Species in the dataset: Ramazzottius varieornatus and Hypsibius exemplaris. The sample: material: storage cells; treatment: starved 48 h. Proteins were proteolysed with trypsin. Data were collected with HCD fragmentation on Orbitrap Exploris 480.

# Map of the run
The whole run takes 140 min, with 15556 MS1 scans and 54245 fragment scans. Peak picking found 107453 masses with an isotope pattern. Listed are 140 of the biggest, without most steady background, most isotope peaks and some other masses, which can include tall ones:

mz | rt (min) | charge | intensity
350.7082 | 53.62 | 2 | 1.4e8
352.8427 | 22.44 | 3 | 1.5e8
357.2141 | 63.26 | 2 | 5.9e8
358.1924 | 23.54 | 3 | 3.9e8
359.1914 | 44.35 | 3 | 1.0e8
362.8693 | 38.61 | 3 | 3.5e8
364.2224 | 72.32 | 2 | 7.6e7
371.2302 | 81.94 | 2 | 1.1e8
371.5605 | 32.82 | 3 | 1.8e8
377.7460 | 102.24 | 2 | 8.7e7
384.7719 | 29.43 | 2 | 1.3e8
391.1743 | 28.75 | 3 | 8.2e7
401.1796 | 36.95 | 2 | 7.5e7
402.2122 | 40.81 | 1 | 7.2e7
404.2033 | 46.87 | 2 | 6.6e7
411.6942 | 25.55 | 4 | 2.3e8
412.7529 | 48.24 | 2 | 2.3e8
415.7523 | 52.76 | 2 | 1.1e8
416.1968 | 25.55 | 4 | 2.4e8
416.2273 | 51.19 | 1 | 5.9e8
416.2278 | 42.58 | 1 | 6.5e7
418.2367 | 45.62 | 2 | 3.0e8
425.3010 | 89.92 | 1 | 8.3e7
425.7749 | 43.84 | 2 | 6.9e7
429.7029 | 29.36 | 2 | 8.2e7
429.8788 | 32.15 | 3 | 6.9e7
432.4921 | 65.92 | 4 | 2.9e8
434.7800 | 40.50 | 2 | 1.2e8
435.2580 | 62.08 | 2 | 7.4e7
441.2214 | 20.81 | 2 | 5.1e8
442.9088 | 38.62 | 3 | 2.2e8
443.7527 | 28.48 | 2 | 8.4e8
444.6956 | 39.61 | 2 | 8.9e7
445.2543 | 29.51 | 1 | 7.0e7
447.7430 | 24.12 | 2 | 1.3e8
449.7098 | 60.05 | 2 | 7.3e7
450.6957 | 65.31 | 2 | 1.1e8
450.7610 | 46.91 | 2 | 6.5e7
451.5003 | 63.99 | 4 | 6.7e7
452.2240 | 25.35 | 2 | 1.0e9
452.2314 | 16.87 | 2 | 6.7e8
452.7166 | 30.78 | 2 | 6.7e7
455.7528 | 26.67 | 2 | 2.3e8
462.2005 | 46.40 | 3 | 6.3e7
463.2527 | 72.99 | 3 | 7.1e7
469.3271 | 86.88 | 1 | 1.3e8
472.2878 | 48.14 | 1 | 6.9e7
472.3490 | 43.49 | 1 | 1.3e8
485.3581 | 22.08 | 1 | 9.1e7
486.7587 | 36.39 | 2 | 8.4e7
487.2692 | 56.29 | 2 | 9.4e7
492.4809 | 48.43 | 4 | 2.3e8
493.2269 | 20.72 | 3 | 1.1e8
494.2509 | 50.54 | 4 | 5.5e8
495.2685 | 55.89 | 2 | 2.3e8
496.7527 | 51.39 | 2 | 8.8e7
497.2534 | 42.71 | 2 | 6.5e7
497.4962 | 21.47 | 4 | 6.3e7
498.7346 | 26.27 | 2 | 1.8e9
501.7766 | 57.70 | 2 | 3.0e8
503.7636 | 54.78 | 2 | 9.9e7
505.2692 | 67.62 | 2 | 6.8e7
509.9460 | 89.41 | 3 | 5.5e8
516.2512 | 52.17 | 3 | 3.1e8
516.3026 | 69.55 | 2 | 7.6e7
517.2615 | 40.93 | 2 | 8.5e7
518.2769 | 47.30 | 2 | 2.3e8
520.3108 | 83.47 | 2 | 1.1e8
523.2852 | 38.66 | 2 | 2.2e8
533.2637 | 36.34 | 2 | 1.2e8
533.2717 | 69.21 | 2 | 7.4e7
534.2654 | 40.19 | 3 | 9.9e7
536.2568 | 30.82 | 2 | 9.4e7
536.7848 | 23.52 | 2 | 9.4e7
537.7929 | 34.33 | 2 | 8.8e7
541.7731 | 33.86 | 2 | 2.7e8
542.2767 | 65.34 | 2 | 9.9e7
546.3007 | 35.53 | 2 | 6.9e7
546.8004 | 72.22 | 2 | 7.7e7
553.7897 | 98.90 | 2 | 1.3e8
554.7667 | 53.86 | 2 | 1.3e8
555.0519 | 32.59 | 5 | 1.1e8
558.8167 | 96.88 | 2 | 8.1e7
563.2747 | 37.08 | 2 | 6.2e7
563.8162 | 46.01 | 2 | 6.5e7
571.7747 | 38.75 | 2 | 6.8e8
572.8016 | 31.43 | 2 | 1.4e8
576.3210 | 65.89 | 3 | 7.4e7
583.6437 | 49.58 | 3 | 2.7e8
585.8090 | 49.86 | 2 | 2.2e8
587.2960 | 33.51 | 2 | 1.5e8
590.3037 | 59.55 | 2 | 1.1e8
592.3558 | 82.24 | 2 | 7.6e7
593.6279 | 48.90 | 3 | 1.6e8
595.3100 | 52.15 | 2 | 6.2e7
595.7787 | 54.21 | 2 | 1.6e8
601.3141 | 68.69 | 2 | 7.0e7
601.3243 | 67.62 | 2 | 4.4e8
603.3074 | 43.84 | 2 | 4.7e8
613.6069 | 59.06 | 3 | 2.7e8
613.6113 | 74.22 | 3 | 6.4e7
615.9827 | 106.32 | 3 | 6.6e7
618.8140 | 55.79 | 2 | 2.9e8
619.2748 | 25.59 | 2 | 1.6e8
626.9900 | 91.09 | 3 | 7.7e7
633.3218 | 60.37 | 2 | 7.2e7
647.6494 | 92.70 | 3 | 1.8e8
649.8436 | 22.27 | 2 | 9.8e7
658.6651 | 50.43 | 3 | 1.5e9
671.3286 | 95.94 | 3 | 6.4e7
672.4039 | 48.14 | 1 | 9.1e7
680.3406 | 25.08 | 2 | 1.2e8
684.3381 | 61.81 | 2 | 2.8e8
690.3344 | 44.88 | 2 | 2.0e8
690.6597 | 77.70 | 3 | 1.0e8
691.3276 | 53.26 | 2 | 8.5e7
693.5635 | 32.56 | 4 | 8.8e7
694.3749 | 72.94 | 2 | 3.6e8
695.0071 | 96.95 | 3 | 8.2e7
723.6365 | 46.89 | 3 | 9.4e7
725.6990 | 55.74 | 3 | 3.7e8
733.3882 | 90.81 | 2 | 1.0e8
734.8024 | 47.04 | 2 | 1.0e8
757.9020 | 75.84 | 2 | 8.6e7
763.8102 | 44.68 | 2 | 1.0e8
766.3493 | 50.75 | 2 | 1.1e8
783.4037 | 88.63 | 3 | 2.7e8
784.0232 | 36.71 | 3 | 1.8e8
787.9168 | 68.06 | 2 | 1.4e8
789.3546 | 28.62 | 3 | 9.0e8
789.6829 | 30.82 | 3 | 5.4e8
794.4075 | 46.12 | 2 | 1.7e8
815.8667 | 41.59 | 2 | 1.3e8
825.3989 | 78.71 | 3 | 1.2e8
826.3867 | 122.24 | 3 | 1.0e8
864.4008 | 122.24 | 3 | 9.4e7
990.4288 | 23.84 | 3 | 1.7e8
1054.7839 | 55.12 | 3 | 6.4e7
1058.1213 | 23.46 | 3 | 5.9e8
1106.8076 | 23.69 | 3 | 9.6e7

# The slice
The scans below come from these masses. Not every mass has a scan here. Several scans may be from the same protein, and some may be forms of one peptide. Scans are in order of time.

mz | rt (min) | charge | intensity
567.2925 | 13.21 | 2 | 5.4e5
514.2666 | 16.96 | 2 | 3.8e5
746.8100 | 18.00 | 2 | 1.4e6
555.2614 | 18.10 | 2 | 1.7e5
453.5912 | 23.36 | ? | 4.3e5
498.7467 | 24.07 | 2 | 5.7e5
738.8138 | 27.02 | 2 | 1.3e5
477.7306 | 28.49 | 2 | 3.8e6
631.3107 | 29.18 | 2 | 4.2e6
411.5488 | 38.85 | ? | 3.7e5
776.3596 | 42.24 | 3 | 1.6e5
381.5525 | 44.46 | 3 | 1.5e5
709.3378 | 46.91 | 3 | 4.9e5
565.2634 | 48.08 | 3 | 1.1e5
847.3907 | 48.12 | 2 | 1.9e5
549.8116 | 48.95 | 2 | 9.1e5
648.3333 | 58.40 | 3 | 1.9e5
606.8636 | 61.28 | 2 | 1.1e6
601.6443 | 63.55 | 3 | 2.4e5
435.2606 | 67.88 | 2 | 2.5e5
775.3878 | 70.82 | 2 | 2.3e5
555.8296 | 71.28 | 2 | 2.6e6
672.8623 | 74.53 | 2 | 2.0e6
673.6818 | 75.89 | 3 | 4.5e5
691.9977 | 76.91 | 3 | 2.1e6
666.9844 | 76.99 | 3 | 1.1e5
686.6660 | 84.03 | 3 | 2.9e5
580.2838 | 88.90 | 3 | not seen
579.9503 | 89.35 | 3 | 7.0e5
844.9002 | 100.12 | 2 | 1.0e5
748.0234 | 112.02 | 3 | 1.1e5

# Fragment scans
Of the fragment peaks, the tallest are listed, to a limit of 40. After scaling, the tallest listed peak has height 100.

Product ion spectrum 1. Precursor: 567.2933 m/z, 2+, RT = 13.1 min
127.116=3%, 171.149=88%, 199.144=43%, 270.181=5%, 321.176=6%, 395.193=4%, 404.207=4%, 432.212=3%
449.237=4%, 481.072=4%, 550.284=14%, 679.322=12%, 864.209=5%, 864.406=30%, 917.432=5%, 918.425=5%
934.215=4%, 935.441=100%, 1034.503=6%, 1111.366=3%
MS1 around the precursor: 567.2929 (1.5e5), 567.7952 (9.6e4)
Peak identities: 171.149 -> a2 | 199.144 -> b2 | 270.181 -> b3 | 321.176 -> y3 | 395.193 -> y7-H2O^2 | 432.212 -> y4-NH3 | 449.237 -> y4 | 550.284 -> y5 | 679.322 -> y6 | 864.406 -> y8 | 917.432 -> y9-H2O | 918.425 -> y9-NH3 | 935.441 -> y9 | 1034.503 -> y10
Leading candidate: VVAGQETQSSK, firm
From: Uncharacterized protein (RvY_08222-1, A0A1D1V541)

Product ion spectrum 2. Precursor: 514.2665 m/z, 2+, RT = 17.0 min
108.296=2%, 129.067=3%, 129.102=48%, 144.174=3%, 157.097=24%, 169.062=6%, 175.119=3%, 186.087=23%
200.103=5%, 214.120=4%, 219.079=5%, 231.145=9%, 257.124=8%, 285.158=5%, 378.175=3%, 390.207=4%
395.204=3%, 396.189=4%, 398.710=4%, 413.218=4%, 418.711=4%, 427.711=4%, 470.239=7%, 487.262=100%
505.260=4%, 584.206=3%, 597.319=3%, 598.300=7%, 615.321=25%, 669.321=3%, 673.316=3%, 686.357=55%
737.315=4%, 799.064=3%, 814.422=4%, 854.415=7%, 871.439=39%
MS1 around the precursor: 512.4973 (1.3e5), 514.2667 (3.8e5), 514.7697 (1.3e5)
Peak identities: 129.102 -> a2 | 157.097 -> b2 | 175.119 -> y1 | 186.087 -> int(GQ) | 200.103 -> int(QA) | 214.120 -> b3 | 257.124 -> int(GQA) | 285.158 -> int(VGQ) | 390.207 -> y4 | 395.204 -> b5-H2O | 396.189 -> b5-NH3 | 398.710 -> y8-H2O^2 | 413.218 -> b5 | 427.711 -> y9-NH3^2 | 470.239 -> y5-NH3 | 487.262 -> y5 | 505.260 -> precursor-H2O^2 | 597.319 -> y6-H2O | 598.300 -> y6-NH3 | 615.321 -> y6 | 669.321 -> y7-NH3 | 686.357 -> y7 | 814.422 -> y8 | 854.415 -> y9-NH3 | 871.439 -> y9
Leading candidate: GVGQAQPGSAR, firm
From: Protein alan shepard (RvY_04151-1, A0A1D1UQK1)

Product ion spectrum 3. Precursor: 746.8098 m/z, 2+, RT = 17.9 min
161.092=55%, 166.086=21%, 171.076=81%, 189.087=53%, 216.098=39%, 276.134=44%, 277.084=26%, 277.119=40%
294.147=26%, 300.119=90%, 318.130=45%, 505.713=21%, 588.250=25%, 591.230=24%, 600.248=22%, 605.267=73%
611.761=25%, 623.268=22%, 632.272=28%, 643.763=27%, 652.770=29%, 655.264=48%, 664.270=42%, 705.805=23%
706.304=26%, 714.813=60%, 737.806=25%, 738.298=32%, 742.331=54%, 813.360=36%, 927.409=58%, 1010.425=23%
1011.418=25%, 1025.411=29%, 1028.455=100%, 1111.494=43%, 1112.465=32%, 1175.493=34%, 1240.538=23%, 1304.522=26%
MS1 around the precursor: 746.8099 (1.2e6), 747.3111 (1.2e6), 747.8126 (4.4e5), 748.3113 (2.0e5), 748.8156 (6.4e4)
Peak identities: 161.092 -> a2 | 166.086 -> y1 | 171.076 -> b2-H2O | 189.087 -> b2 | 216.098 -> int(TN) | 276.134 -> y2-H2O | 277.084 -> int(EM(ox)) | 277.119 -> y2-NH3 | 294.147 -> y2 | 300.119 -> b3-H2O | 318.130 -> b3 | 588.250 -> y10^2 | 591.230 -> b11-H2O^2 | 600.248 -> b11^2 | 605.267 -> y5 | 643.763 -> y11-H2O^2 | 652.770 -> y11^2 | 655.264 -> b12-H2O^2 | 664.270 -> b12^2 | 714.813 -> precursor-CH4SO^2 | 737.806 -> precursor-H2O^2 | 738.298 -> precursor-NH3^2 | 742.331 -> y6 | 813.360 -> y7 | 927.409 -> y8 | 1011.418 -> y9-NH3 | 1025.411 -> b9 | 1028.455 -> y9 | 1111.494 -> y10-CH4SO | 1175.493 -> y10 | 1240.538 -> y11-CH4SO | 1304.522 -> y11
Leading candidate: STEM(ox)TNAHHSSQF, firm
From: LIM zinc-binding domain-containing protein (RvY_01180-1, A0A1D1UIZ4)

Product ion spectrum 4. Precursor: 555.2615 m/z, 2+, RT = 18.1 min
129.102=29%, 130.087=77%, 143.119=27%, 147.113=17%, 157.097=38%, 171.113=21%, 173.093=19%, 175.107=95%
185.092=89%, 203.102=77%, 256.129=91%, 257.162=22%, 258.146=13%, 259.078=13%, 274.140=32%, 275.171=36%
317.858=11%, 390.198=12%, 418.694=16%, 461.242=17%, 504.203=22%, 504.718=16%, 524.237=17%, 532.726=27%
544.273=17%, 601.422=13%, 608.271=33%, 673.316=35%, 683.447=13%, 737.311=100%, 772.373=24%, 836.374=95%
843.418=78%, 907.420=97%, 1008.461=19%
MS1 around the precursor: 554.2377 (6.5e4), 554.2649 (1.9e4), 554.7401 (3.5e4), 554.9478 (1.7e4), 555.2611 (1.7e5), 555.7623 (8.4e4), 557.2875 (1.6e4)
Peak identities: 129.102 -> y1-H2O | 130.087 -> y1-NH3 | 143.119 -> int(AV-CO) | 147.113 -> y1 | 171.113 -> int(AV) | 173.093 -> int(TA) | 175.107 -> a2 | 185.092 -> b2-H2O | 203.102 -> b2 | 256.129 -> b3-H2O | 257.162 -> y2-H2O | 258.146 -> y2-NH3 | 274.140 -> b3 | 275.171 -> y2 | 390.198 -> y3 | 418.694 -> y7^2 | 544.273 -> y5-CH4SO | 608.271 -> y5 | 673.316 -> y6-CH4SO | 737.311 -> y6 | 836.374 -> y7 | 843.418 -> y8-CH4SO | 907.420 -> y8 | 1008.461 -> y9
Leading candidate: TTAVEM(ox)ADQK, firm
From: Uncharacterized protein (RvY_08691-1, A0A1D1V6R2)

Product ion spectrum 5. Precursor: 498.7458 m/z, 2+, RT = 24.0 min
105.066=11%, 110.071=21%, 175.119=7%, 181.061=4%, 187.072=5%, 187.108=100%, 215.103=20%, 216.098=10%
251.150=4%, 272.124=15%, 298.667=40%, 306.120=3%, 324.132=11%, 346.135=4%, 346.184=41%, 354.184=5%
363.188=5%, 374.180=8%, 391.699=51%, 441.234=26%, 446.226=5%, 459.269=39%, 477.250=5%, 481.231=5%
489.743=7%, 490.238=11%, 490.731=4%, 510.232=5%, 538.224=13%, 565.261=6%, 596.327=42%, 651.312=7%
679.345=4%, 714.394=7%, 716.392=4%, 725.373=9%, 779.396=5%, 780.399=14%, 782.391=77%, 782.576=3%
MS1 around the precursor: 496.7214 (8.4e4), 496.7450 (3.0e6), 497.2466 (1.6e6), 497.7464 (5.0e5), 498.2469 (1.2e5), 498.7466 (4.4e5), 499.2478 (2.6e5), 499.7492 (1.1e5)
Peak identities: 110.071 -> Imm-H | 175.119 -> y1 | 187.072 -> int(GE) | 187.108 -> a2 | 215.103 -> b2 | 251.150 -> int(HL) | 272.124 -> b3 | 298.667 -> y5^2 | 306.120 -> int(GEH-H2O) | 324.132 -> int(GEH) | 346.184 -> y3 | 354.184 -> y6-H2O^2 | 363.188 -> y6^2 | 391.699 -> y7^2 | 441.234 -> y8^2 | 459.269 -> y4 | 489.743 -> precursor-H2O^2 | 490.238 -> precursor-NH3^2 | 510.232 -> a5 | 538.224 -> b5 | 596.327 -> y5 | 651.312 -> b6 | 725.373 -> y6 | 782.391 -> y7
Leading candidate: DVGEHLGNR, firm
From: LIM zinc-binding domain-containing protein (RvY_01180-1, A0A1D1UIZ4)

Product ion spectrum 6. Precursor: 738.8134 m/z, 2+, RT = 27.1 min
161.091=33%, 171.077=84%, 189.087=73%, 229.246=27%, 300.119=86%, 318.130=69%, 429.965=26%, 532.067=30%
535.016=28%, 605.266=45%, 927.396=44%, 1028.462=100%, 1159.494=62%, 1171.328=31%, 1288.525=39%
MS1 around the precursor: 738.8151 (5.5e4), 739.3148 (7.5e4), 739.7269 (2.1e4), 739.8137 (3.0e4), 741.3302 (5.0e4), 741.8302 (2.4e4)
Against scan 3, the neutral mass is about 15.99 Da lighter. The peaks in common include scan 3's b2, b3, y5, y8 and y9. Shifted by that mass: scan 3's y10 to 1159.494, y11 to 1288.525.
Peak identities: 161.091 -> a2 | 171.077 -> b2-H2O | 189.087 -> b2 | 300.119 -> b3-H2O | 318.130 -> b3 | 605.266 -> y5 | 927.396 -> y8 | 1028.462 -> y9 | 1159.494 -> y10 | 1288.525 -> y11
Leading candidate: STEMTNAHHSSQF, good
From: LIM zinc-binding domain-containing protein (RvY_01180-1, A0A1D1UIZ4)

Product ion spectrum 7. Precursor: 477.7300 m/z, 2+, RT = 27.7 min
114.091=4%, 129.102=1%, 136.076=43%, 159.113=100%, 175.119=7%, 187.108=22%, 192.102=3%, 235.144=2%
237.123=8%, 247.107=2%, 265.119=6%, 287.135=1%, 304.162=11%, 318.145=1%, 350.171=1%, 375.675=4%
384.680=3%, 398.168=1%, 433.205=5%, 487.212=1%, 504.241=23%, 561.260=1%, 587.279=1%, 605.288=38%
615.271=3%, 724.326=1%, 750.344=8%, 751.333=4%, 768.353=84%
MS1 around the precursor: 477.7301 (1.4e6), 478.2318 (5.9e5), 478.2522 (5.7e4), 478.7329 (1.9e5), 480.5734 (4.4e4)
Peak identities: 136.076 -> Imm-Y | 159.113 -> a2 | 175.119 -> y1 | 187.108 -> b2 | 237.123 -> int(YT-CO) | 247.107 -> int(YT-H2O) | 265.119 -> int(YT) | 287.135 -> y2-NH3 | 304.162 -> y2 | 350.171 -> b3 | 375.675 -> y6-H2O^2 | 384.680 -> y6^2 | 433.205 -> y3 | 487.212 -> y4-NH3 | 504.241 -> y4 | 587.279 -> y5-H2O | 605.288 -> y5 | 750.344 -> y6-H2O | 751.333 -> y6-NH3 | 768.353 -> y6
Leading candidate: SVYTAEER, firm
From: LIM zinc-binding domain-containing protein (RvY_01180-1, A0A1D1UIZ4)

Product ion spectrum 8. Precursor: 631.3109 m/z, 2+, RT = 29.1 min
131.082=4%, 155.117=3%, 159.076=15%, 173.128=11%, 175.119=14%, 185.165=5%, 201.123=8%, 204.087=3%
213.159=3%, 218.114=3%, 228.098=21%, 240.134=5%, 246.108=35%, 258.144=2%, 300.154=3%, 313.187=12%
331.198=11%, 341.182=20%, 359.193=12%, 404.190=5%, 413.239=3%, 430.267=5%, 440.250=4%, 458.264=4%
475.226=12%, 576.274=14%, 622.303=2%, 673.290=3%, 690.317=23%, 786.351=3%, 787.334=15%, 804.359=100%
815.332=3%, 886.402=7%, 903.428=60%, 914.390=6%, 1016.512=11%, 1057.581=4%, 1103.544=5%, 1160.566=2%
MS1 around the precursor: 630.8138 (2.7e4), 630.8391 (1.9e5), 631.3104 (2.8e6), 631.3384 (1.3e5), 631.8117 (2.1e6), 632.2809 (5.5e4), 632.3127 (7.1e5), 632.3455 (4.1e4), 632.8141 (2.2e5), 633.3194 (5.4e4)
Peak identities: -
Leading candidate: unidentified

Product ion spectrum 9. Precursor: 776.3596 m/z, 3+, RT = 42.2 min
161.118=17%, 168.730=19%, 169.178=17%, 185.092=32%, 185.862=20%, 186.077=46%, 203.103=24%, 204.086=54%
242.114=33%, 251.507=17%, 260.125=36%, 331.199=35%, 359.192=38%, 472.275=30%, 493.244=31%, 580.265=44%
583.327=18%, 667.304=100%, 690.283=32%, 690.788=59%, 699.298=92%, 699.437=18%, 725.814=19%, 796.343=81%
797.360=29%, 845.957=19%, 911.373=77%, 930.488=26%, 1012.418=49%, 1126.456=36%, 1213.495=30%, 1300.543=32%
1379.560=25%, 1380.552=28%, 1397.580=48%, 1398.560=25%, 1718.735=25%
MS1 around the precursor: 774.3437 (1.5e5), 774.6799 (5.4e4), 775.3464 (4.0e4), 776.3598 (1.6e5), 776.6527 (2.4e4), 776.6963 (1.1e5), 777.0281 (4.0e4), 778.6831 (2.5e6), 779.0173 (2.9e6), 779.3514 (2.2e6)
Peak identities: 185.092 -> b2-H2O | 203.103 -> b2 | 242.114 -> b3-H2O | 260.125 -> b3 | 331.199 -> a4 | 359.192 -> b4 | 472.275 -> b5 | 493.244 -> y5 | 580.265 -> y6 | 667.304 -> y7 | 690.283 -> y14-H2O^2 | 690.788 -> y14-NH3^2 | 699.298 -> y14^2 | 725.814 -> y15-H2O^2 | 796.343 -> y8 | 911.373 -> y9 | 930.488 -> b10 | 1012.418 -> y10 | 1126.456 -> y11 | 1213.495 -> y12 | 1300.543 -> y13 | 1379.560 -> y14-H2O | 1380.552 -> y14-NH3 | 1397.580 -> y14
Leading candidate: TTGVIQTTGAPSSNTDESSSSGSR, firm
From: Uncharacterized protein (RvY_01260, A0A1D1UG17)

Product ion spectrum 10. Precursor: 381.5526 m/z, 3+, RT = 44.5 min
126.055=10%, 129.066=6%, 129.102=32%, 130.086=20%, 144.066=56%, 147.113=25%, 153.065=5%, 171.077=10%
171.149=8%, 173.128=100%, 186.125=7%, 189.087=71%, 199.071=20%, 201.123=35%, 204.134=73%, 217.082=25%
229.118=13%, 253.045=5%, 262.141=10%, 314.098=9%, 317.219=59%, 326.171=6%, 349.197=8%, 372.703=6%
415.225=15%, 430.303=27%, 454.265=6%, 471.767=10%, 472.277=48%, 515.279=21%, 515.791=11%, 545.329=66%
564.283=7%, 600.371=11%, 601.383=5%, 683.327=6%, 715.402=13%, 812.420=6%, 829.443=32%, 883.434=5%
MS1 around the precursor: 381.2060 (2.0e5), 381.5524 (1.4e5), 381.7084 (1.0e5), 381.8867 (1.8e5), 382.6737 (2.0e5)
Peak identities: 129.102 -> y1-H2O | 130.086 -> y1-NH3 | 147.113 -> y1 | 173.128 -> a2 | 201.123 -> b2 | 262.141 -> y2 | 326.171 -> int(PLD) | 349.197 -> y6-H2O^2 | 415.225 -> y7^2 | 454.265 -> y4-H2O | 471.767 -> y8^2 | 472.277 -> y4 | 515.279 -> y9^2 | 600.371 -> y5 | 715.402 -> y6 | 812.420 -> y7-NH3 | 829.443 -> y7
Leading candidate: LSLNDKPLDK, firm
From: Uncharacterized protein (RvY_08691-1, A0A1D1V6R2)

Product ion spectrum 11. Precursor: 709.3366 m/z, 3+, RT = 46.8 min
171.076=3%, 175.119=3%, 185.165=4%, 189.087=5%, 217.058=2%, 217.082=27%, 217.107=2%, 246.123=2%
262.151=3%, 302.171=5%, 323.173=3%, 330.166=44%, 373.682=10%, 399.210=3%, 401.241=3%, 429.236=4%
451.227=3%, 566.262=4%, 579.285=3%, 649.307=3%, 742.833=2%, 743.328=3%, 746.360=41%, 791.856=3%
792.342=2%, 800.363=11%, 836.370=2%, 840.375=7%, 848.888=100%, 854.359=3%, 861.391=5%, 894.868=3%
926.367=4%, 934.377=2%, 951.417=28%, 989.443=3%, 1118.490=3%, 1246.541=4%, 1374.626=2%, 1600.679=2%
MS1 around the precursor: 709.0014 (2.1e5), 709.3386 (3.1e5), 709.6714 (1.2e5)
Peak identities: 175.119 -> y1 | 189.087 -> a2 | 217.082 -> b2 | 262.151 -> y2 | 302.171 -> a3 | 323.173 -> int(PPQ) | 330.166 -> b3 | 373.682 -> y6^2 | 399.210 -> y3 | 401.241 -> a4 | 429.236 -> b4 | 451.227 -> int(PPQQ) | 579.285 -> int(PPQQQ) | 649.307 -> y5 | 742.833 -> y12-H2O^2 | 743.328 -> y12-NH3^2 | 746.360 -> y6 | 791.856 -> y13-NH3^2 | 800.363 -> y13^2 | 840.375 -> y14-NH3^2 | 848.888 -> y14^2 | 861.391 -> y7 | 989.443 -> y8 | 1118.490 -> y9 | 1246.541 -> y10
Leading candidate: TDLVPPQQQEQDPSYHSR with an M+1 precursor, firm
From: Uncharacterized protein (RvY_08222-1, A0A1D1V541)

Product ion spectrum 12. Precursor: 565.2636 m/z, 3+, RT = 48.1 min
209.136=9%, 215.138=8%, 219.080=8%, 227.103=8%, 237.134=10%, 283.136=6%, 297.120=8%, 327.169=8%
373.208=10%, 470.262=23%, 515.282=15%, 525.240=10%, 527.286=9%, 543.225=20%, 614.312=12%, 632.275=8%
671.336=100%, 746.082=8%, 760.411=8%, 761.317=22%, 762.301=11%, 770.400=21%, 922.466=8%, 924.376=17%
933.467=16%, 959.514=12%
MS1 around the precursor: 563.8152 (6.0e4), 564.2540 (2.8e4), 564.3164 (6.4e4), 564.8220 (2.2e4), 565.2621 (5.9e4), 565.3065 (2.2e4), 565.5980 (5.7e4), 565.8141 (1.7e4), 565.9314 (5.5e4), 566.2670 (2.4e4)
Peak identities: 219.080 -> int(M(ox)A) | 227.103 -> int(PE) | 297.120 -> b3-H2O | 327.169 -> y7-H2O^2 | 373.208 -> y3 | 470.262 -> y4 | 527.286 -> y5 | 543.225 -> b5-H2O | 614.312 -> y6 | 632.275 -> b6 | 671.336 -> y7 | 761.317 -> b7 | 770.400 -> y8 | 924.376 -> b8 | 933.467 -> y9
Leading candidate: EGQVM(ox)AEYVGSGPPEK, firm
From: Uncharacterized protein (RvY_08691-1, A0A1D1V6R2)

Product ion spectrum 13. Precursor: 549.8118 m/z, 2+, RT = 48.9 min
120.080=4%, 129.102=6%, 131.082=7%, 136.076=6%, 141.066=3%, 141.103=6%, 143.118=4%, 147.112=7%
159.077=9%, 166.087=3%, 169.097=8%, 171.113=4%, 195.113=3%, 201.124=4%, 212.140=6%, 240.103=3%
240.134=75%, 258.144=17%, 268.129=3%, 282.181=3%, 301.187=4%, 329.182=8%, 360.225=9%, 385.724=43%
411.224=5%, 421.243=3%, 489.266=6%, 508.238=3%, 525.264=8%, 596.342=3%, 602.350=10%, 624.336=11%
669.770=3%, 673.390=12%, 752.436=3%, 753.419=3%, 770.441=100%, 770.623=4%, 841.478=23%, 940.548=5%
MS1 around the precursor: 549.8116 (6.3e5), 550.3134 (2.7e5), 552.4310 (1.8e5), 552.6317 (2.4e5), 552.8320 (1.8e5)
Peak identities: 129.102 -> y1-H2O | 131.082 -> a2 | 141.066 -> b2-H2O | 141.103 -> int(AP-CO) | 143.118 -> int(VA-CO) | 147.112 -> y1 | 159.077 -> b2 | 169.097 -> int(AP) | 171.113 -> int(VA) | 201.124 -> int(TV) | 240.134 -> b3-H2O | 258.144 -> b3 | 282.181 -> int(PAL) | 301.187 -> a4 | 329.182 -> b4 | 360.225 -> y3 | 385.724 -> y7^2 | 411.224 -> int(PALE) | 421.243 -> y8^2 | 489.266 -> y4 | 525.264 -> int(PALEN) | 602.350 -> y5 | 624.336 -> int(PALENV) | 673.390 -> y6 | 752.436 -> y7-H2O | 753.419 -> y7-NH3 | 770.441 -> y7 | 841.478 -> y8 | 940.548 -> y9
Leading candidate: GTVAPALENVK, firm
From: Uncharacterized protein (RvY_08222-1, A0A1D1V541)

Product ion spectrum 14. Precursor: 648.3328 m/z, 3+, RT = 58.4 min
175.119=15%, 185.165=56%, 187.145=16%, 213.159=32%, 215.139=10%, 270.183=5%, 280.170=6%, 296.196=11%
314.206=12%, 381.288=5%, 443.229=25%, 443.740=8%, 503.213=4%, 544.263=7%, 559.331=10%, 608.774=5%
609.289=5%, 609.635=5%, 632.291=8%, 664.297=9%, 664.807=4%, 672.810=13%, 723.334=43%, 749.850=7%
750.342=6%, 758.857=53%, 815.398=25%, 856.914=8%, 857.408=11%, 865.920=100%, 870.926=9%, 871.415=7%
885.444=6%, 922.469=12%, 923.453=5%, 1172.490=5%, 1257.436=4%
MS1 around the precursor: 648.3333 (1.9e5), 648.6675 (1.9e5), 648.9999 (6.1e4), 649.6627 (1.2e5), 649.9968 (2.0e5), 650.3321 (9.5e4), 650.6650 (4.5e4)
Peak identities: 175.119 -> y1 | 185.165 -> a2 | 187.145 -> int(LT-CO) | 213.159 -> b2 | 215.139 -> int(LT) | 280.170 -> y4^2 | 296.196 -> b3-H2O | 314.206 -> b3 | 443.229 -> y7^2 | 544.263 -> y9^2 | 559.331 -> y4 | 608.774 -> y10^2 | 664.297 -> y11-NH3^2 | 672.810 -> y11^2 | 723.334 -> y12^2 | 749.850 -> y13-H2O^2 | 750.342 -> y13-NH3^2 | 758.857 -> y13^2 | 815.398 -> y14^2 | 856.914 -> y15-H2O^2 | 857.408 -> y15-NH3^2 | 865.920 -> y15^2 | 885.444 -> y7 | 922.469 -> y16^2
Leading candidate: VLTLATQESDNPDLRDR, firm
From: AP complex subunit beta (RvY_14200-1, A0A1D1VXS7)

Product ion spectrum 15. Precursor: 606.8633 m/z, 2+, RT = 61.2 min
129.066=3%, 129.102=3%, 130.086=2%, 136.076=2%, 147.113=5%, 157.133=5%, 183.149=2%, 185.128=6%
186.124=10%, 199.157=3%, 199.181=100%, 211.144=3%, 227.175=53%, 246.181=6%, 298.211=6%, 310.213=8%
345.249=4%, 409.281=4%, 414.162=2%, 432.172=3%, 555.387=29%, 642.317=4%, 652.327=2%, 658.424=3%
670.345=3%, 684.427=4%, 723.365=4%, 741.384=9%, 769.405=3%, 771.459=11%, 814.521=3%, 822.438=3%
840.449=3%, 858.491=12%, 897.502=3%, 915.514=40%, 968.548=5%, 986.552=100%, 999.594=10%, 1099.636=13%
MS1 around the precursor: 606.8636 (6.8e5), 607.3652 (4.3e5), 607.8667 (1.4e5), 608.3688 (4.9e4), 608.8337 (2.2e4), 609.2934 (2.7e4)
Peak identities: 129.066 -> int(AG) | 129.102 -> y1-H2O | 130.086 -> y1-NH3 | 147.113 -> y1 | 157.133 -> int(LA-CO) | 183.149 -> int(PL-CO) | 185.128 -> int(LA) | 199.181 -> a2 | 211.144 -> int(PL) | 227.175 -> b2 | 246.181 -> y2 | 298.211 -> b3 | 310.213 -> int(PLV) | 345.249 -> y3 | 409.281 -> int(PLVV) | 555.387 -> y5 | 684.427 -> y6 | 771.459 -> y7 | 858.491 -> y8 | 897.502 -> y9-H2O | 915.514 -> y9 | 968.548 -> y10-H2O | 986.552 -> y10 | 1099.636 -> y11
Leading candidate: ILAGSSEPLVVK, firm
From: Protein alan shepard (RvY_04151-1, A0A1D1UQK1)

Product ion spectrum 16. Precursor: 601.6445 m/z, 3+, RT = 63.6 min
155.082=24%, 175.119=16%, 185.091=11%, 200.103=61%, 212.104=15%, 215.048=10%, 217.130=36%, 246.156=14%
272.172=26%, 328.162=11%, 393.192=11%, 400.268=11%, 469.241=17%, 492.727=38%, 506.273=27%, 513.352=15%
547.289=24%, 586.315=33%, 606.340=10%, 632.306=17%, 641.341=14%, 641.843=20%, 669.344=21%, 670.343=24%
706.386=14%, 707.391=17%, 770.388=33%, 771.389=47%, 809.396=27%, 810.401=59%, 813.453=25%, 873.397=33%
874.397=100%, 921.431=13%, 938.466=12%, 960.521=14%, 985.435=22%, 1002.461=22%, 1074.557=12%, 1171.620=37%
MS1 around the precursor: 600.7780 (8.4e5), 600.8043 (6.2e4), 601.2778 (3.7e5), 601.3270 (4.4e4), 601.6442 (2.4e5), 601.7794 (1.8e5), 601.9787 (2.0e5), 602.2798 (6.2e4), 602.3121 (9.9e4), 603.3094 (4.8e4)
Peak identities: 175.119 -> y1 | 272.172 -> y2 | 400.268 -> y3 | 469.241 -> int(PSGVQ) | 513.352 -> y4 | 547.289 -> y15^3 | 586.315 -> y10^2 | 632.306 -> b6 | 641.341 -> y11-H2O^2 | 641.843 -> y11-H2O^2+i | 813.453 -> y7 | 960.521 -> y8 | 1074.557 -> y9 | 1171.620 -> y10
Leading candidate: YPSGVQPNFGNELKPR, firm
From: Uncharacterized protein (RvY_08691-1, A0A1D1V6R2)

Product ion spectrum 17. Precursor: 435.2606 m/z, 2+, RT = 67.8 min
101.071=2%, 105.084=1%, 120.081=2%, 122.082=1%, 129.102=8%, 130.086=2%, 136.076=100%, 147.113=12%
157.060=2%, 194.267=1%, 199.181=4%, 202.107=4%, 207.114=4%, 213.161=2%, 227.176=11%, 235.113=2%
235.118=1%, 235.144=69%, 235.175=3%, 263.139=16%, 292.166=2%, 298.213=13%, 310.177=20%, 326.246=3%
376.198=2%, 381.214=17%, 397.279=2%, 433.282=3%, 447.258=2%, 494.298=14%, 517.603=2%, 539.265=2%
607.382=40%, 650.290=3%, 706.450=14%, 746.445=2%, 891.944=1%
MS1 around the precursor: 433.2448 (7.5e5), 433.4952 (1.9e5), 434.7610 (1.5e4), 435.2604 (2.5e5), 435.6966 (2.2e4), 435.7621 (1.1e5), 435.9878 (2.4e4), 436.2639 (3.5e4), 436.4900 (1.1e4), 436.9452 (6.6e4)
Peak identities: 129.102 -> y1-H2O | 130.086 -> y1-NH3 | 136.076 -> Imm-Y | 147.113 -> y1 | 199.181 -> int(LL-CO) | 213.161 -> int(VL) | 227.176 -> int(LL) | 235.144 -> a2 | 263.139 -> b2 | 292.166 -> y2-H2O | 298.213 -> int(LLA) | 310.177 -> y2 | 326.246 -> int(VLL) | 381.214 -> y3 | 397.279 -> int(VLLA) | 494.298 -> y4 | 607.382 -> y5 | 706.450 -> y6
Leading candidate: YVLLAYK, firm
From: Uncharacterized protein (RvY_08691-1, A0A1D1V6R2)

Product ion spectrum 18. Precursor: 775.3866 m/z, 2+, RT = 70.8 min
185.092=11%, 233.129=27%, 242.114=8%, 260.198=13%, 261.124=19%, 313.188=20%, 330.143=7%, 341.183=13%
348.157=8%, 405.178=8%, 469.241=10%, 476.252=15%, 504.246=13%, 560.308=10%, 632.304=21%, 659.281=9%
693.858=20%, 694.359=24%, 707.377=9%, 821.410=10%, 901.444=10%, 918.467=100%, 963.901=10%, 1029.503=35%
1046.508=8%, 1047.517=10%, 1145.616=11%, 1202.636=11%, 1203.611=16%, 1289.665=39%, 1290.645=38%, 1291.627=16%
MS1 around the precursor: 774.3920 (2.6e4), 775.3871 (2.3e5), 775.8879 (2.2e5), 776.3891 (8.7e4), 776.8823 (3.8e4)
Compared with scan 16, this peptide measures about 253.15 Da lighter. Shared peaks include scan 16's b6. Shifted by that mass: scan 16's y4 to 260.198 (y2 here), y7 to 560.308 (y5 here), y8 to 707.377 (y6 here), y9 to 821.410 (y7 here), y10 to 918.467 (y8 here).
Peak identities: 185.092 -> int(PS) | 233.129 -> a2 | 242.114 -> int(PSG) | 260.198 -> y2 | 261.124 -> b2 | 330.143 -> b3-H2O | 341.183 -> int(PSGV) | 348.157 -> b3 | 405.178 -> b4 | 469.241 -> int(PSGVQ) | 476.252 -> a5 | 504.246 -> b5 | 560.308 -> y5 | 632.304 -> b6 | 659.281 -> int(PNFGNE) | 693.858 -> y13^2 | 694.359 -> y13^2+i | 707.377 -> y6 | 821.410 -> y7 | 901.444 -> y8-NH3 | 918.467 -> y8 | 1029.503 -> y9-NH3 | 1046.508 -> y9 | 1047.517 -> y9+i | 1145.616 -> y10 | 1202.636 -> y11 | 1289.665 -> y12
Leading candidate: YPSGVQPNFGNELK, firm
From: Uncharacterized protein (RvY_08691-1, A0A1D1V6R2)

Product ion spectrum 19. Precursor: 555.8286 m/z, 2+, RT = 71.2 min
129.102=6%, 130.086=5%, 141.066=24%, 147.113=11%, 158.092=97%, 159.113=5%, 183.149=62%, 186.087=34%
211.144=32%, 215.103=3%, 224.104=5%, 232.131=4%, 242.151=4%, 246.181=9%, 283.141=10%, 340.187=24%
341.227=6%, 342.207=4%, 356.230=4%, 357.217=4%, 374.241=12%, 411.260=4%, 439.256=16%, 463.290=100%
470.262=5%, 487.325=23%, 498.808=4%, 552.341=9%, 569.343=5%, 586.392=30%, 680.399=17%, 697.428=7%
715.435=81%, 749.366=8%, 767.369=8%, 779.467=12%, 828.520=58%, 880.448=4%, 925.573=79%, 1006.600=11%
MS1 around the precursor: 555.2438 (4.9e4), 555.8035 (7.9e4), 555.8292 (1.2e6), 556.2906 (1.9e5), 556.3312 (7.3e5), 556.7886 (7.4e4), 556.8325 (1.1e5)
Peak identities: 129.102 -> y1-H2O | 130.086 -> y1-NH3 | 147.113 -> y1 | 158.092 -> a2 | 183.149 -> int(PL-CO) | 186.087 -> b2 | 211.144 -> int(PL) | 242.151 -> int(LQ) | 246.181 -> y2 | 283.141 -> b3 | 340.187 -> int(PLE) | 356.230 -> y3-H2O | 357.217 -> y3-NH3 | 374.241 -> y3 | 439.256 -> int(PLEV) | 463.290 -> y8^2 | 470.262 -> int(EVLQ) | 487.325 -> y4 | 498.808 -> y9^2 | 552.341 -> int(PLEVL) | 586.392 -> y5 | 680.399 -> int(PLEVLQ) | 697.428 -> y6-H2O | 715.435 -> y6 | 828.520 -> y7 | 925.573 -> y8
Leading candidate: NAPLEVLQVK, firm
From: Uncharacterized protein (RvY_08691-1, A0A1D1V6R2)

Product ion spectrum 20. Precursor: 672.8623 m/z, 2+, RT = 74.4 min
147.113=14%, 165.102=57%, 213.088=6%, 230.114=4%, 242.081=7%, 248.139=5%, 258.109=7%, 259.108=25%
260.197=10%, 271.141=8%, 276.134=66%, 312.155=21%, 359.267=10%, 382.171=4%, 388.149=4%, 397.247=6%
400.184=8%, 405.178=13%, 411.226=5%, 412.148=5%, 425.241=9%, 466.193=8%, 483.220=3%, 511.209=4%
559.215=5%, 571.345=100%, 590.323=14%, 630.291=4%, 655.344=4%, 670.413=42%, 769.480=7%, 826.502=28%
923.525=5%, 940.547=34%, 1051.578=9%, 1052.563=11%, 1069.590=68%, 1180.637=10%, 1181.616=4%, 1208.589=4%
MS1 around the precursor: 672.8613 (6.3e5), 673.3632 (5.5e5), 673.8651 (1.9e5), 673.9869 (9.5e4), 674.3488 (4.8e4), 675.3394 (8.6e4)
Peak identities: 147.113 -> y1 | 213.088 -> int(PD) | 230.114 -> int(QE-CO) | 248.139 -> a2 | 258.109 -> int(QE) | 259.108 -> b2-NH3 | 260.197 -> y2 | 271.141 -> int(NGV) | 276.134 -> b2 | 312.155 -> int(VPD) | 359.267 -> y3 | 388.149 -> b3-NH3 | 400.184 -> int(ENGV) | 405.178 -> b3 | 411.226 -> int(VVPD) | 425.241 -> int(PDVI) | 559.215 -> b5-NH3 | 571.345 -> y5 | 590.323 -> y11-H2O^2 | 670.413 -> y6 | 769.480 -> y7 | 826.502 -> y8 | 923.525 -> y9-NH3 | 940.547 -> y9 | 1051.578 -> y10-H2O | 1052.563 -> y10-NH3 | 1069.590 -> y10
Leading candidate: FQENGVVPDVIK, firm
From: Uncharacterized protein (RvY_08691-1, A0A1D1V6R2)

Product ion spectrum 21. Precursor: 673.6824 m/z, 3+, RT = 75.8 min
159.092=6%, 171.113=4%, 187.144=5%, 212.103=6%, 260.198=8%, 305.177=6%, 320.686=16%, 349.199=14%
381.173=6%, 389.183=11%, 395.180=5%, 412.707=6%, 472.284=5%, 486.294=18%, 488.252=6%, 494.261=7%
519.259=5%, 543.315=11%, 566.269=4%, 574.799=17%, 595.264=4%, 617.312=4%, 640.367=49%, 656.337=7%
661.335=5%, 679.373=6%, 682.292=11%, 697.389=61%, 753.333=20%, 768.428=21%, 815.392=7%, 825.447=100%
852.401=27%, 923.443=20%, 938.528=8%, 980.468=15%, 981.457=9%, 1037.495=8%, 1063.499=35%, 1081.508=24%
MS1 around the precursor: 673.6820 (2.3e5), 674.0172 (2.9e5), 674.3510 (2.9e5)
Peak identities: 159.092 -> Imm-W | 171.113 -> int(AV) | 212.103 -> int(GPG) | 260.198 -> y2 | 320.686 -> y6^2 | 349.199 -> y7^2 | 486.294 -> y4 | 494.261 -> int(PGPEL) | 543.315 -> y5 | 617.312 -> b13-H2O^2 | 640.367 -> y6 | 679.373 -> y7-H2O | 682.292 -> b6 | 697.389 -> y7 | 753.333 -> b7 | 768.428 -> y8 | 825.447 -> y9 | 852.401 -> b8 | 923.443 -> b9 | 938.528 -> y10 | 980.468 -> b10 | 1063.499 -> b11-H2O | 1081.508 -> b11
Leading candidate: ASEAWHAVAGTIGAGPGPELK, firm
From: Uncharacterized protein (RvY_08222-1, A0A1D1V541)

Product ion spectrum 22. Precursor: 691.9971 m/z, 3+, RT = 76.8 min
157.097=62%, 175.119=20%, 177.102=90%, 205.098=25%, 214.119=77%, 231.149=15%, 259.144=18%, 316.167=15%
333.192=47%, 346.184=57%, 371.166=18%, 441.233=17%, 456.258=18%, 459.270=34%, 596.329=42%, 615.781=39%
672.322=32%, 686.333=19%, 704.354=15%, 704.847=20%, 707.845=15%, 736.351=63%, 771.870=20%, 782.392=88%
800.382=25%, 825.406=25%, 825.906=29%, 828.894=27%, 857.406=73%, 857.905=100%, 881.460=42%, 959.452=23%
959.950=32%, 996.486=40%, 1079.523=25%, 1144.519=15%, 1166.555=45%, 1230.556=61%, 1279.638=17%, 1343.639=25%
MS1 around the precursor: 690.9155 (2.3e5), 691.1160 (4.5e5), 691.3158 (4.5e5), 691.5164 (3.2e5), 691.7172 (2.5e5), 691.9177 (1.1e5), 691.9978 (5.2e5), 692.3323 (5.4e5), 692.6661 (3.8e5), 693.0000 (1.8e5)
Relative to scan 5, the neutral mass is about 1077.49 Da heavier. The peaks in common include that scan's y1, y3, y4, y5, y7 and y8^2.
Peak identities: 157.097 -> b2 | 175.119 -> y1 | 177.102 -> int(GF-CO) | 205.098 -> int(GF) | 214.119 -> b3 | 346.184 -> y3 | 441.233 -> y8^2 | 459.270 -> y4 | 596.329 -> y5 | 615.781 -> y11^2 | 672.322 -> y12^2 | 704.354 -> y14-CH4SO^2 | 707.845 -> y13^2 | 736.351 -> y14^2 | 771.870 -> y15^2 | 782.392 -> y7 | 800.382 -> y16^2 | 825.406 -> y18-CH4SO^2 | 825.906 -> y18-CH4SO^2+i | 828.894 -> y17^2 | 857.406 -> y18^2 | 857.905 -> y18^2+i | 881.460 -> y8 | 959.452 -> y20^2 | 959.950 -> y20^2+i | 996.486 -> y9 | 1079.523 -> y10-CH4SO | 1166.555 -> y11-CH4SO | 1230.556 -> y11 | 1279.638 -> y12-CH4SO | 1343.639 -> y12
Leading candidate: GVGFGGGAGALSM(ox)DVGEHLGNR, firm
From: LIM zinc-binding domain-containing protein (RvY_01180-1, A0A1D1UIZ4)

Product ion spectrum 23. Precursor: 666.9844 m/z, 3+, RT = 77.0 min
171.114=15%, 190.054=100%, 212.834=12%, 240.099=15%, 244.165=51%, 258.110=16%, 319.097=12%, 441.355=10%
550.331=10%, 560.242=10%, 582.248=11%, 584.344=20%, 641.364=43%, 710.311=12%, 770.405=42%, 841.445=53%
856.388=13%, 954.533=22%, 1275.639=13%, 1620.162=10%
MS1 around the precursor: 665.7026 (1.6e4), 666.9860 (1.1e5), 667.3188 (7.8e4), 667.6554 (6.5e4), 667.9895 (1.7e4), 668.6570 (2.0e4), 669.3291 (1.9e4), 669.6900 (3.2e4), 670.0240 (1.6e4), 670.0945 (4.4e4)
Peak identities: 190.054 -> b1 | 240.099 -> int(EQ-H2O) | 244.165 -> y2 | 258.110 -> int(EQ) | 319.097 -> b2 | 560.242 -> b4 | 584.344 -> y6 | 641.364 -> y7 | 770.405 -> y8 | 841.445 -> y9 | 954.533 -> y10
Leading candidate: (ac)-M(ox)EQLDNQQLAEGPGSVPK, firm
From: Uncharacterized protein (RvY_08222-1, A0A1D1V541)

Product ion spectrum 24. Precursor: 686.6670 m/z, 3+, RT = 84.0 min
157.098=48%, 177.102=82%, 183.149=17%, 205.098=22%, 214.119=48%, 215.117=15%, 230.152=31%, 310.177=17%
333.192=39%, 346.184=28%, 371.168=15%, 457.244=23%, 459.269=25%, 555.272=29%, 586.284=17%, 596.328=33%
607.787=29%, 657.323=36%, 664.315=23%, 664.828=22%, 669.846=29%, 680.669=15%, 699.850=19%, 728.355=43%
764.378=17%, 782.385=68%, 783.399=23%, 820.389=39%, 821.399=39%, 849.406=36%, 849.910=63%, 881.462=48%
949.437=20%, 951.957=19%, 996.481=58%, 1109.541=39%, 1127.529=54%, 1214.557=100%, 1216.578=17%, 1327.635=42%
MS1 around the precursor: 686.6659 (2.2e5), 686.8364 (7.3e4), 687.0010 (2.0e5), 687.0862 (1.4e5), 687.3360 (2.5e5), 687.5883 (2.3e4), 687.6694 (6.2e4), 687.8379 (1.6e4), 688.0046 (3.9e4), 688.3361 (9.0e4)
Relative to scan 22, this peptide measures about 15.99 Da lighter. The peaks in common include scan 22's b2, b3, y3, y4, y5, y7, y8 and y9. Shifted by that mass, divided by the ion's charge: scan 22's y11 to 1214.557, y11^2 to 607.787, y12 to 1327.635, y13^2 to 699.850, y14^2 to 728.355.
Peak identities: 157.098 -> b2 | 177.102 -> int(GF-CO) | 205.098 -> int(GF) | 214.119 -> b3 | 346.184 -> y3 | 459.269 -> y4 | 596.328 -> y5 | 607.787 -> y11^2 | 680.669 -> precursor-H2O^3 | 699.850 -> y13^2 | 728.355 -> y14^2 | 764.378 -> y7-H2O | 782.385 -> y7 | 849.406 -> y18^2 | 849.910 -> y18^2+i | 881.462 -> y8 | 996.481 -> y9 | 1127.529 -> y10 | 1214.557 -> y11 | 1327.635 -> y12
Leading candidate: GVGFGGGAGALSMDVGEHLGNR, firm
From: LIM zinc-binding domain-containing protein (RvY_01180-1, A0A1D1UIZ4)

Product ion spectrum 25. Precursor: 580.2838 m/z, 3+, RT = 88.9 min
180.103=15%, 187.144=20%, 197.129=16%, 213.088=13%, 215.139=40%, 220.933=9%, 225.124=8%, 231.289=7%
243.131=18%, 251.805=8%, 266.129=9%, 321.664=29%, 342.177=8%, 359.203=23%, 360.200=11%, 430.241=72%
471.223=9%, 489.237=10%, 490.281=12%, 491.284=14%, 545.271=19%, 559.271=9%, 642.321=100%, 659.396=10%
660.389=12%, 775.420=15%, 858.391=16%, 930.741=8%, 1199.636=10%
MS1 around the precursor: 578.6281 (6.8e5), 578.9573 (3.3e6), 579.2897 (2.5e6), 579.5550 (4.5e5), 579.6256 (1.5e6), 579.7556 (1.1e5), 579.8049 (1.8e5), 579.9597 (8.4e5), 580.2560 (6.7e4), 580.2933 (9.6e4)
Peak identities: 180.103 -> y3^2 | 213.088 -> int(DP) | 215.139 -> a2 | 225.124 -> b2-H2O | 243.131 -> b2 | 321.664 -> y6^2 | 342.177 -> y3-NH3 | 359.203 -> y3 | 430.241 -> y4 | 489.237 -> b4-H2O | 491.284 -> int(LYTL) | 545.271 -> y5 | 642.321 -> y6 | 858.391 -> y8
Leading candidate: ELYTLLM(ox)TDPDAPSR with an M+1 precursor, good
From: Uncharacterized protein (RvY_08691-1, A0A1D1V6R2)

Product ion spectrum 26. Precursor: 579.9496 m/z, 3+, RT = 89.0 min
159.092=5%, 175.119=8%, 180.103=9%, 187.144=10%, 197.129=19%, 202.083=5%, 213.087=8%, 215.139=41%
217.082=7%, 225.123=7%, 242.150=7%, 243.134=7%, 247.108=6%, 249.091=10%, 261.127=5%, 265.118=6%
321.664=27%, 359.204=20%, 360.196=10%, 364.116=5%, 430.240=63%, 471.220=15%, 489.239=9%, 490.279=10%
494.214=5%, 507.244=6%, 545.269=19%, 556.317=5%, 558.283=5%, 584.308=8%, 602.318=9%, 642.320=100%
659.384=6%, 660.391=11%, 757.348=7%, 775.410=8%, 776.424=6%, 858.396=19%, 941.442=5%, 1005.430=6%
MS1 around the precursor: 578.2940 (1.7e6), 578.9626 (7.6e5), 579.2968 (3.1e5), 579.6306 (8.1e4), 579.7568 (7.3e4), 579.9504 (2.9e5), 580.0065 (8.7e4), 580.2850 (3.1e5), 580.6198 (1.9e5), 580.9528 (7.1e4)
Peak identities: 175.119 -> y1 | 180.103 -> y3^2 | 213.087 -> int(DP) | 215.139 -> a2 | 217.082 -> int(TD) | 225.123 -> b2-H2O | 243.134 -> b2 | 247.108 -> int(YT-H2O) | 249.091 -> int(M(ox)T) | 261.127 -> int(LM(ox)) | 265.118 -> int(YT) | 321.664 -> y6^2 | 359.204 -> y3 | 364.116 -> int(M(ox)TD) | 430.240 -> y4 | 489.239 -> b4-H2O | 494.214 -> y9-H2O^2 | 507.244 -> b4 | 545.269 -> y5 | 602.318 -> b5-H2O | 642.320 -> y6 | 757.348 -> y7 | 858.396 -> y8 | 1005.430 -> y9
Leading candidate: ELYTLLM(ox)TDPDAPSR, firm
From: Uncharacterized protein (RvY_08691-1, A0A1D1V6R2)

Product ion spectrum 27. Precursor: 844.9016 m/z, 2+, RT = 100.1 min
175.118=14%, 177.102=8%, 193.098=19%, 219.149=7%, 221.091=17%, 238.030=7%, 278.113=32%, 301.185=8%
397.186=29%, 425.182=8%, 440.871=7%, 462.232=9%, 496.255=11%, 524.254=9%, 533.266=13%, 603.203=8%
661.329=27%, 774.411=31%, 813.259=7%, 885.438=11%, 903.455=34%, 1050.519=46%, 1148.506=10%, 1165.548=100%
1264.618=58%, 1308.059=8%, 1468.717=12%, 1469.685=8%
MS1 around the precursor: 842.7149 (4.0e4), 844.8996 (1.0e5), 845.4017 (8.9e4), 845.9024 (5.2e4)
Peak identities: 175.118 -> y1 | 193.098 -> a2 | 221.091 -> b2 | 278.113 -> b3 | 397.186 -> a4 | 425.182 -> b4 | 462.232 -> y4 | 496.255 -> a5 | 524.254 -> b5 | 533.266 -> y5 | 661.329 -> y6 | 774.411 -> y7 | 885.438 -> y8-H2O | 903.455 -> y8 | 1050.519 -> y9 | 1148.506 -> y10-NH3 | 1165.548 -> y10 | 1264.618 -> y11 | 1468.717 -> y13
Leading candidate: GYGFVDFEIQASAER, firm
From: Protein alan shepard (RvY_04151-1, A0A1D1UQK1)

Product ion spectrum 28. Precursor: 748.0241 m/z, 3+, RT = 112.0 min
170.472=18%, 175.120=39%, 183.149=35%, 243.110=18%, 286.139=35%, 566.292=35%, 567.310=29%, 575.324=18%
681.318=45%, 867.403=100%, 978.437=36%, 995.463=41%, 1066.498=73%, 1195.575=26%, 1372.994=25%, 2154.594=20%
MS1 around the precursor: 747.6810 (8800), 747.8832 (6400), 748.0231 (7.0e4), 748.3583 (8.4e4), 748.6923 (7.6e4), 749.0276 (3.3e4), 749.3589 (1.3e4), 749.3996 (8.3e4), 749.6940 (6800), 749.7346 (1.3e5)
Peak identities: 175.120 -> y1 | 243.110 -> int(AGN) | 286.139 -> b3 | 566.292 -> y4 | 567.310 -> b6 | 681.318 -> y5 | 867.403 -> y6 | 978.437 -> y7-NH3 | 995.463 -> y7 | 1066.498 -> y8
Leading candidate: LGDPIAGNFYQAQWDEYVR, good
From: Uncharacterized protein (RvY_08691-1, A0A1D1V6R2)

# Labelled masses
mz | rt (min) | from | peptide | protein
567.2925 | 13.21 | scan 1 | VVAGQETQSSK | Uncharacterized protein (A0A1D1V541)
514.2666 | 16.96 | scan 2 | GVGQAQPGSAR | Protein alan shepard (A0A1D1UQK1)
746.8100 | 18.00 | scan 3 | STEM(ox)TNAHHSSQF | LIM zinc-binding domain-containing protein (A0A1D1UIZ4)
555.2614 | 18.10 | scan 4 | TTAVEM(ox)ADQK | Uncharacterized protein (A0A1D1V6R2)
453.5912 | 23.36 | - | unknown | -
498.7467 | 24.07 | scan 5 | DVGEHLGNR | LIM zinc-binding domain-containing protein (A0A1D1UIZ4)
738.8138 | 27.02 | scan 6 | STEMTNAHHSSQF | LIM zinc-binding domain-containing protein (A0A1D1UIZ4)
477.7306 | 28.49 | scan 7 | SVYTAEER | LIM zinc-binding domain-containing protein (A0A1D1UIZ4)
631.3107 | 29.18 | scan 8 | unknown | -
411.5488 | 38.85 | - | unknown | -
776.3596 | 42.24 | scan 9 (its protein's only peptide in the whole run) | TTGVIQTTGAPSSNTDESSSSGSR | Uncharacterized protein (A0A1D1UG17) (rests on one peptide)
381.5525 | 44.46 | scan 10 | LSLNDKPLDK | Uncharacterized protein (A0A1D1V6R2)
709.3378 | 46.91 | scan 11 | TDLVPPQQQEQDPSYHSR with an M+1 precursor | Uncharacterized protein (A0A1D1V541)
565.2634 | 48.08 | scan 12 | EGQVM(ox)AEYVGSGPPEK | Uncharacterized protein (A0A1D1V6R2)
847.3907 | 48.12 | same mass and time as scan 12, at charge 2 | EGQVM(ox)AEYVGSGPPEK | Uncharacterized protein (A0A1D1V6R2)
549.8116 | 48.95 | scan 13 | GTVAPALENVK | Uncharacterized protein (A0A1D1V541)
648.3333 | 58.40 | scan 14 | VLTLATQESDNPDLRDR | AP complex subunit beta (A0A1D1VXS7)
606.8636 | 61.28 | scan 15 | ILAGSSEPLVVK | Protein alan shepard (A0A1D1UQK1)
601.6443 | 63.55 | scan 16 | YPSGVQPNFGNELKPR | Uncharacterized protein (A0A1D1V6R2)
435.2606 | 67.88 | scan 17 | YVLLAYK | Uncharacterized protein (A0A1D1V6R2)
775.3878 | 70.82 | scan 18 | YPSGVQPNFGNELK | Uncharacterized protein (A0A1D1V6R2)
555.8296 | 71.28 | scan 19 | NAPLEVLQVK | Uncharacterized protein (A0A1D1V6R2)
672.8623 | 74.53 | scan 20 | FQENGVVPDVIK | Uncharacterized protein (A0A1D1V6R2)
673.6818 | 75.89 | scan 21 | ASEAWHAVAGTIGAGPGPELK | Uncharacterized protein (A0A1D1V541)
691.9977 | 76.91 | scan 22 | GVGFGGGAGALSM(ox)DVGEHLGNR | LIM zinc-binding domain-containing protein (A0A1D1UIZ4)
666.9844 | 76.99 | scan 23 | (ac)-M(ox)EQLDNQQLAEGPGSVPK | Uncharacterized protein (A0A1D1V541)
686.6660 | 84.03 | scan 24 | GVGFGGGAGALSMDVGEHLGNR | LIM zinc-binding domain-containing protein (A0A1D1UIZ4)
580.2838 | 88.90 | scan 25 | ELYTLLM(ox)TDPDAPSR with an M+1 precursor | Uncharacterized protein (A0A1D1V6R2)
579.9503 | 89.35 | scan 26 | ELYTLLM(ox)TDPDAPSR | Uncharacterized protein (A0A1D1V6R2)
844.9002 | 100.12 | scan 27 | GYGFVDFEIQASAER | Protein alan shepard (A0A1D1UQK1)
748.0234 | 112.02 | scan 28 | LGDPIAGNFYQAQWDEYVR | Uncharacterized protein (A0A1D1V6R2)

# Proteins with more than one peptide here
- Scans 1, 11, 13, 21 and 23: 5 peptides of Uncharacterized protein (RvY_08222-1, A0A1D1V541). These scans cover residues 1-18, 73-90, 154-164, 167-187 and 194-204 of its 217 residues.
- Scans 2, 15 and 27: 3 peptides of Protein alan shepard (RvY_04151-1, A0A1D1UQK1). These scans cover residues 39-49, 248-262 and 359-370 of its 544 residues.
- Scans 3, 5, 6, 7, 22 and 24: 4 peptides of LIM zinc-binding domain-containing protein (RvY_01180-1, A0A1D1UIZ4). These scans cover residues 17-24 and 71-105 of its 105 residues.
- Scans 4, 10, 12, 16, 17, 18, 19, 20, 25, 26 and 28: 10 peptides of Uncharacterized protein (RvY_08691-1, A0A1D1V6R2). These scans cover residues 27-74, 90-104, 127-142, 148-154, 159-168 and 188-206 of its 214 residues.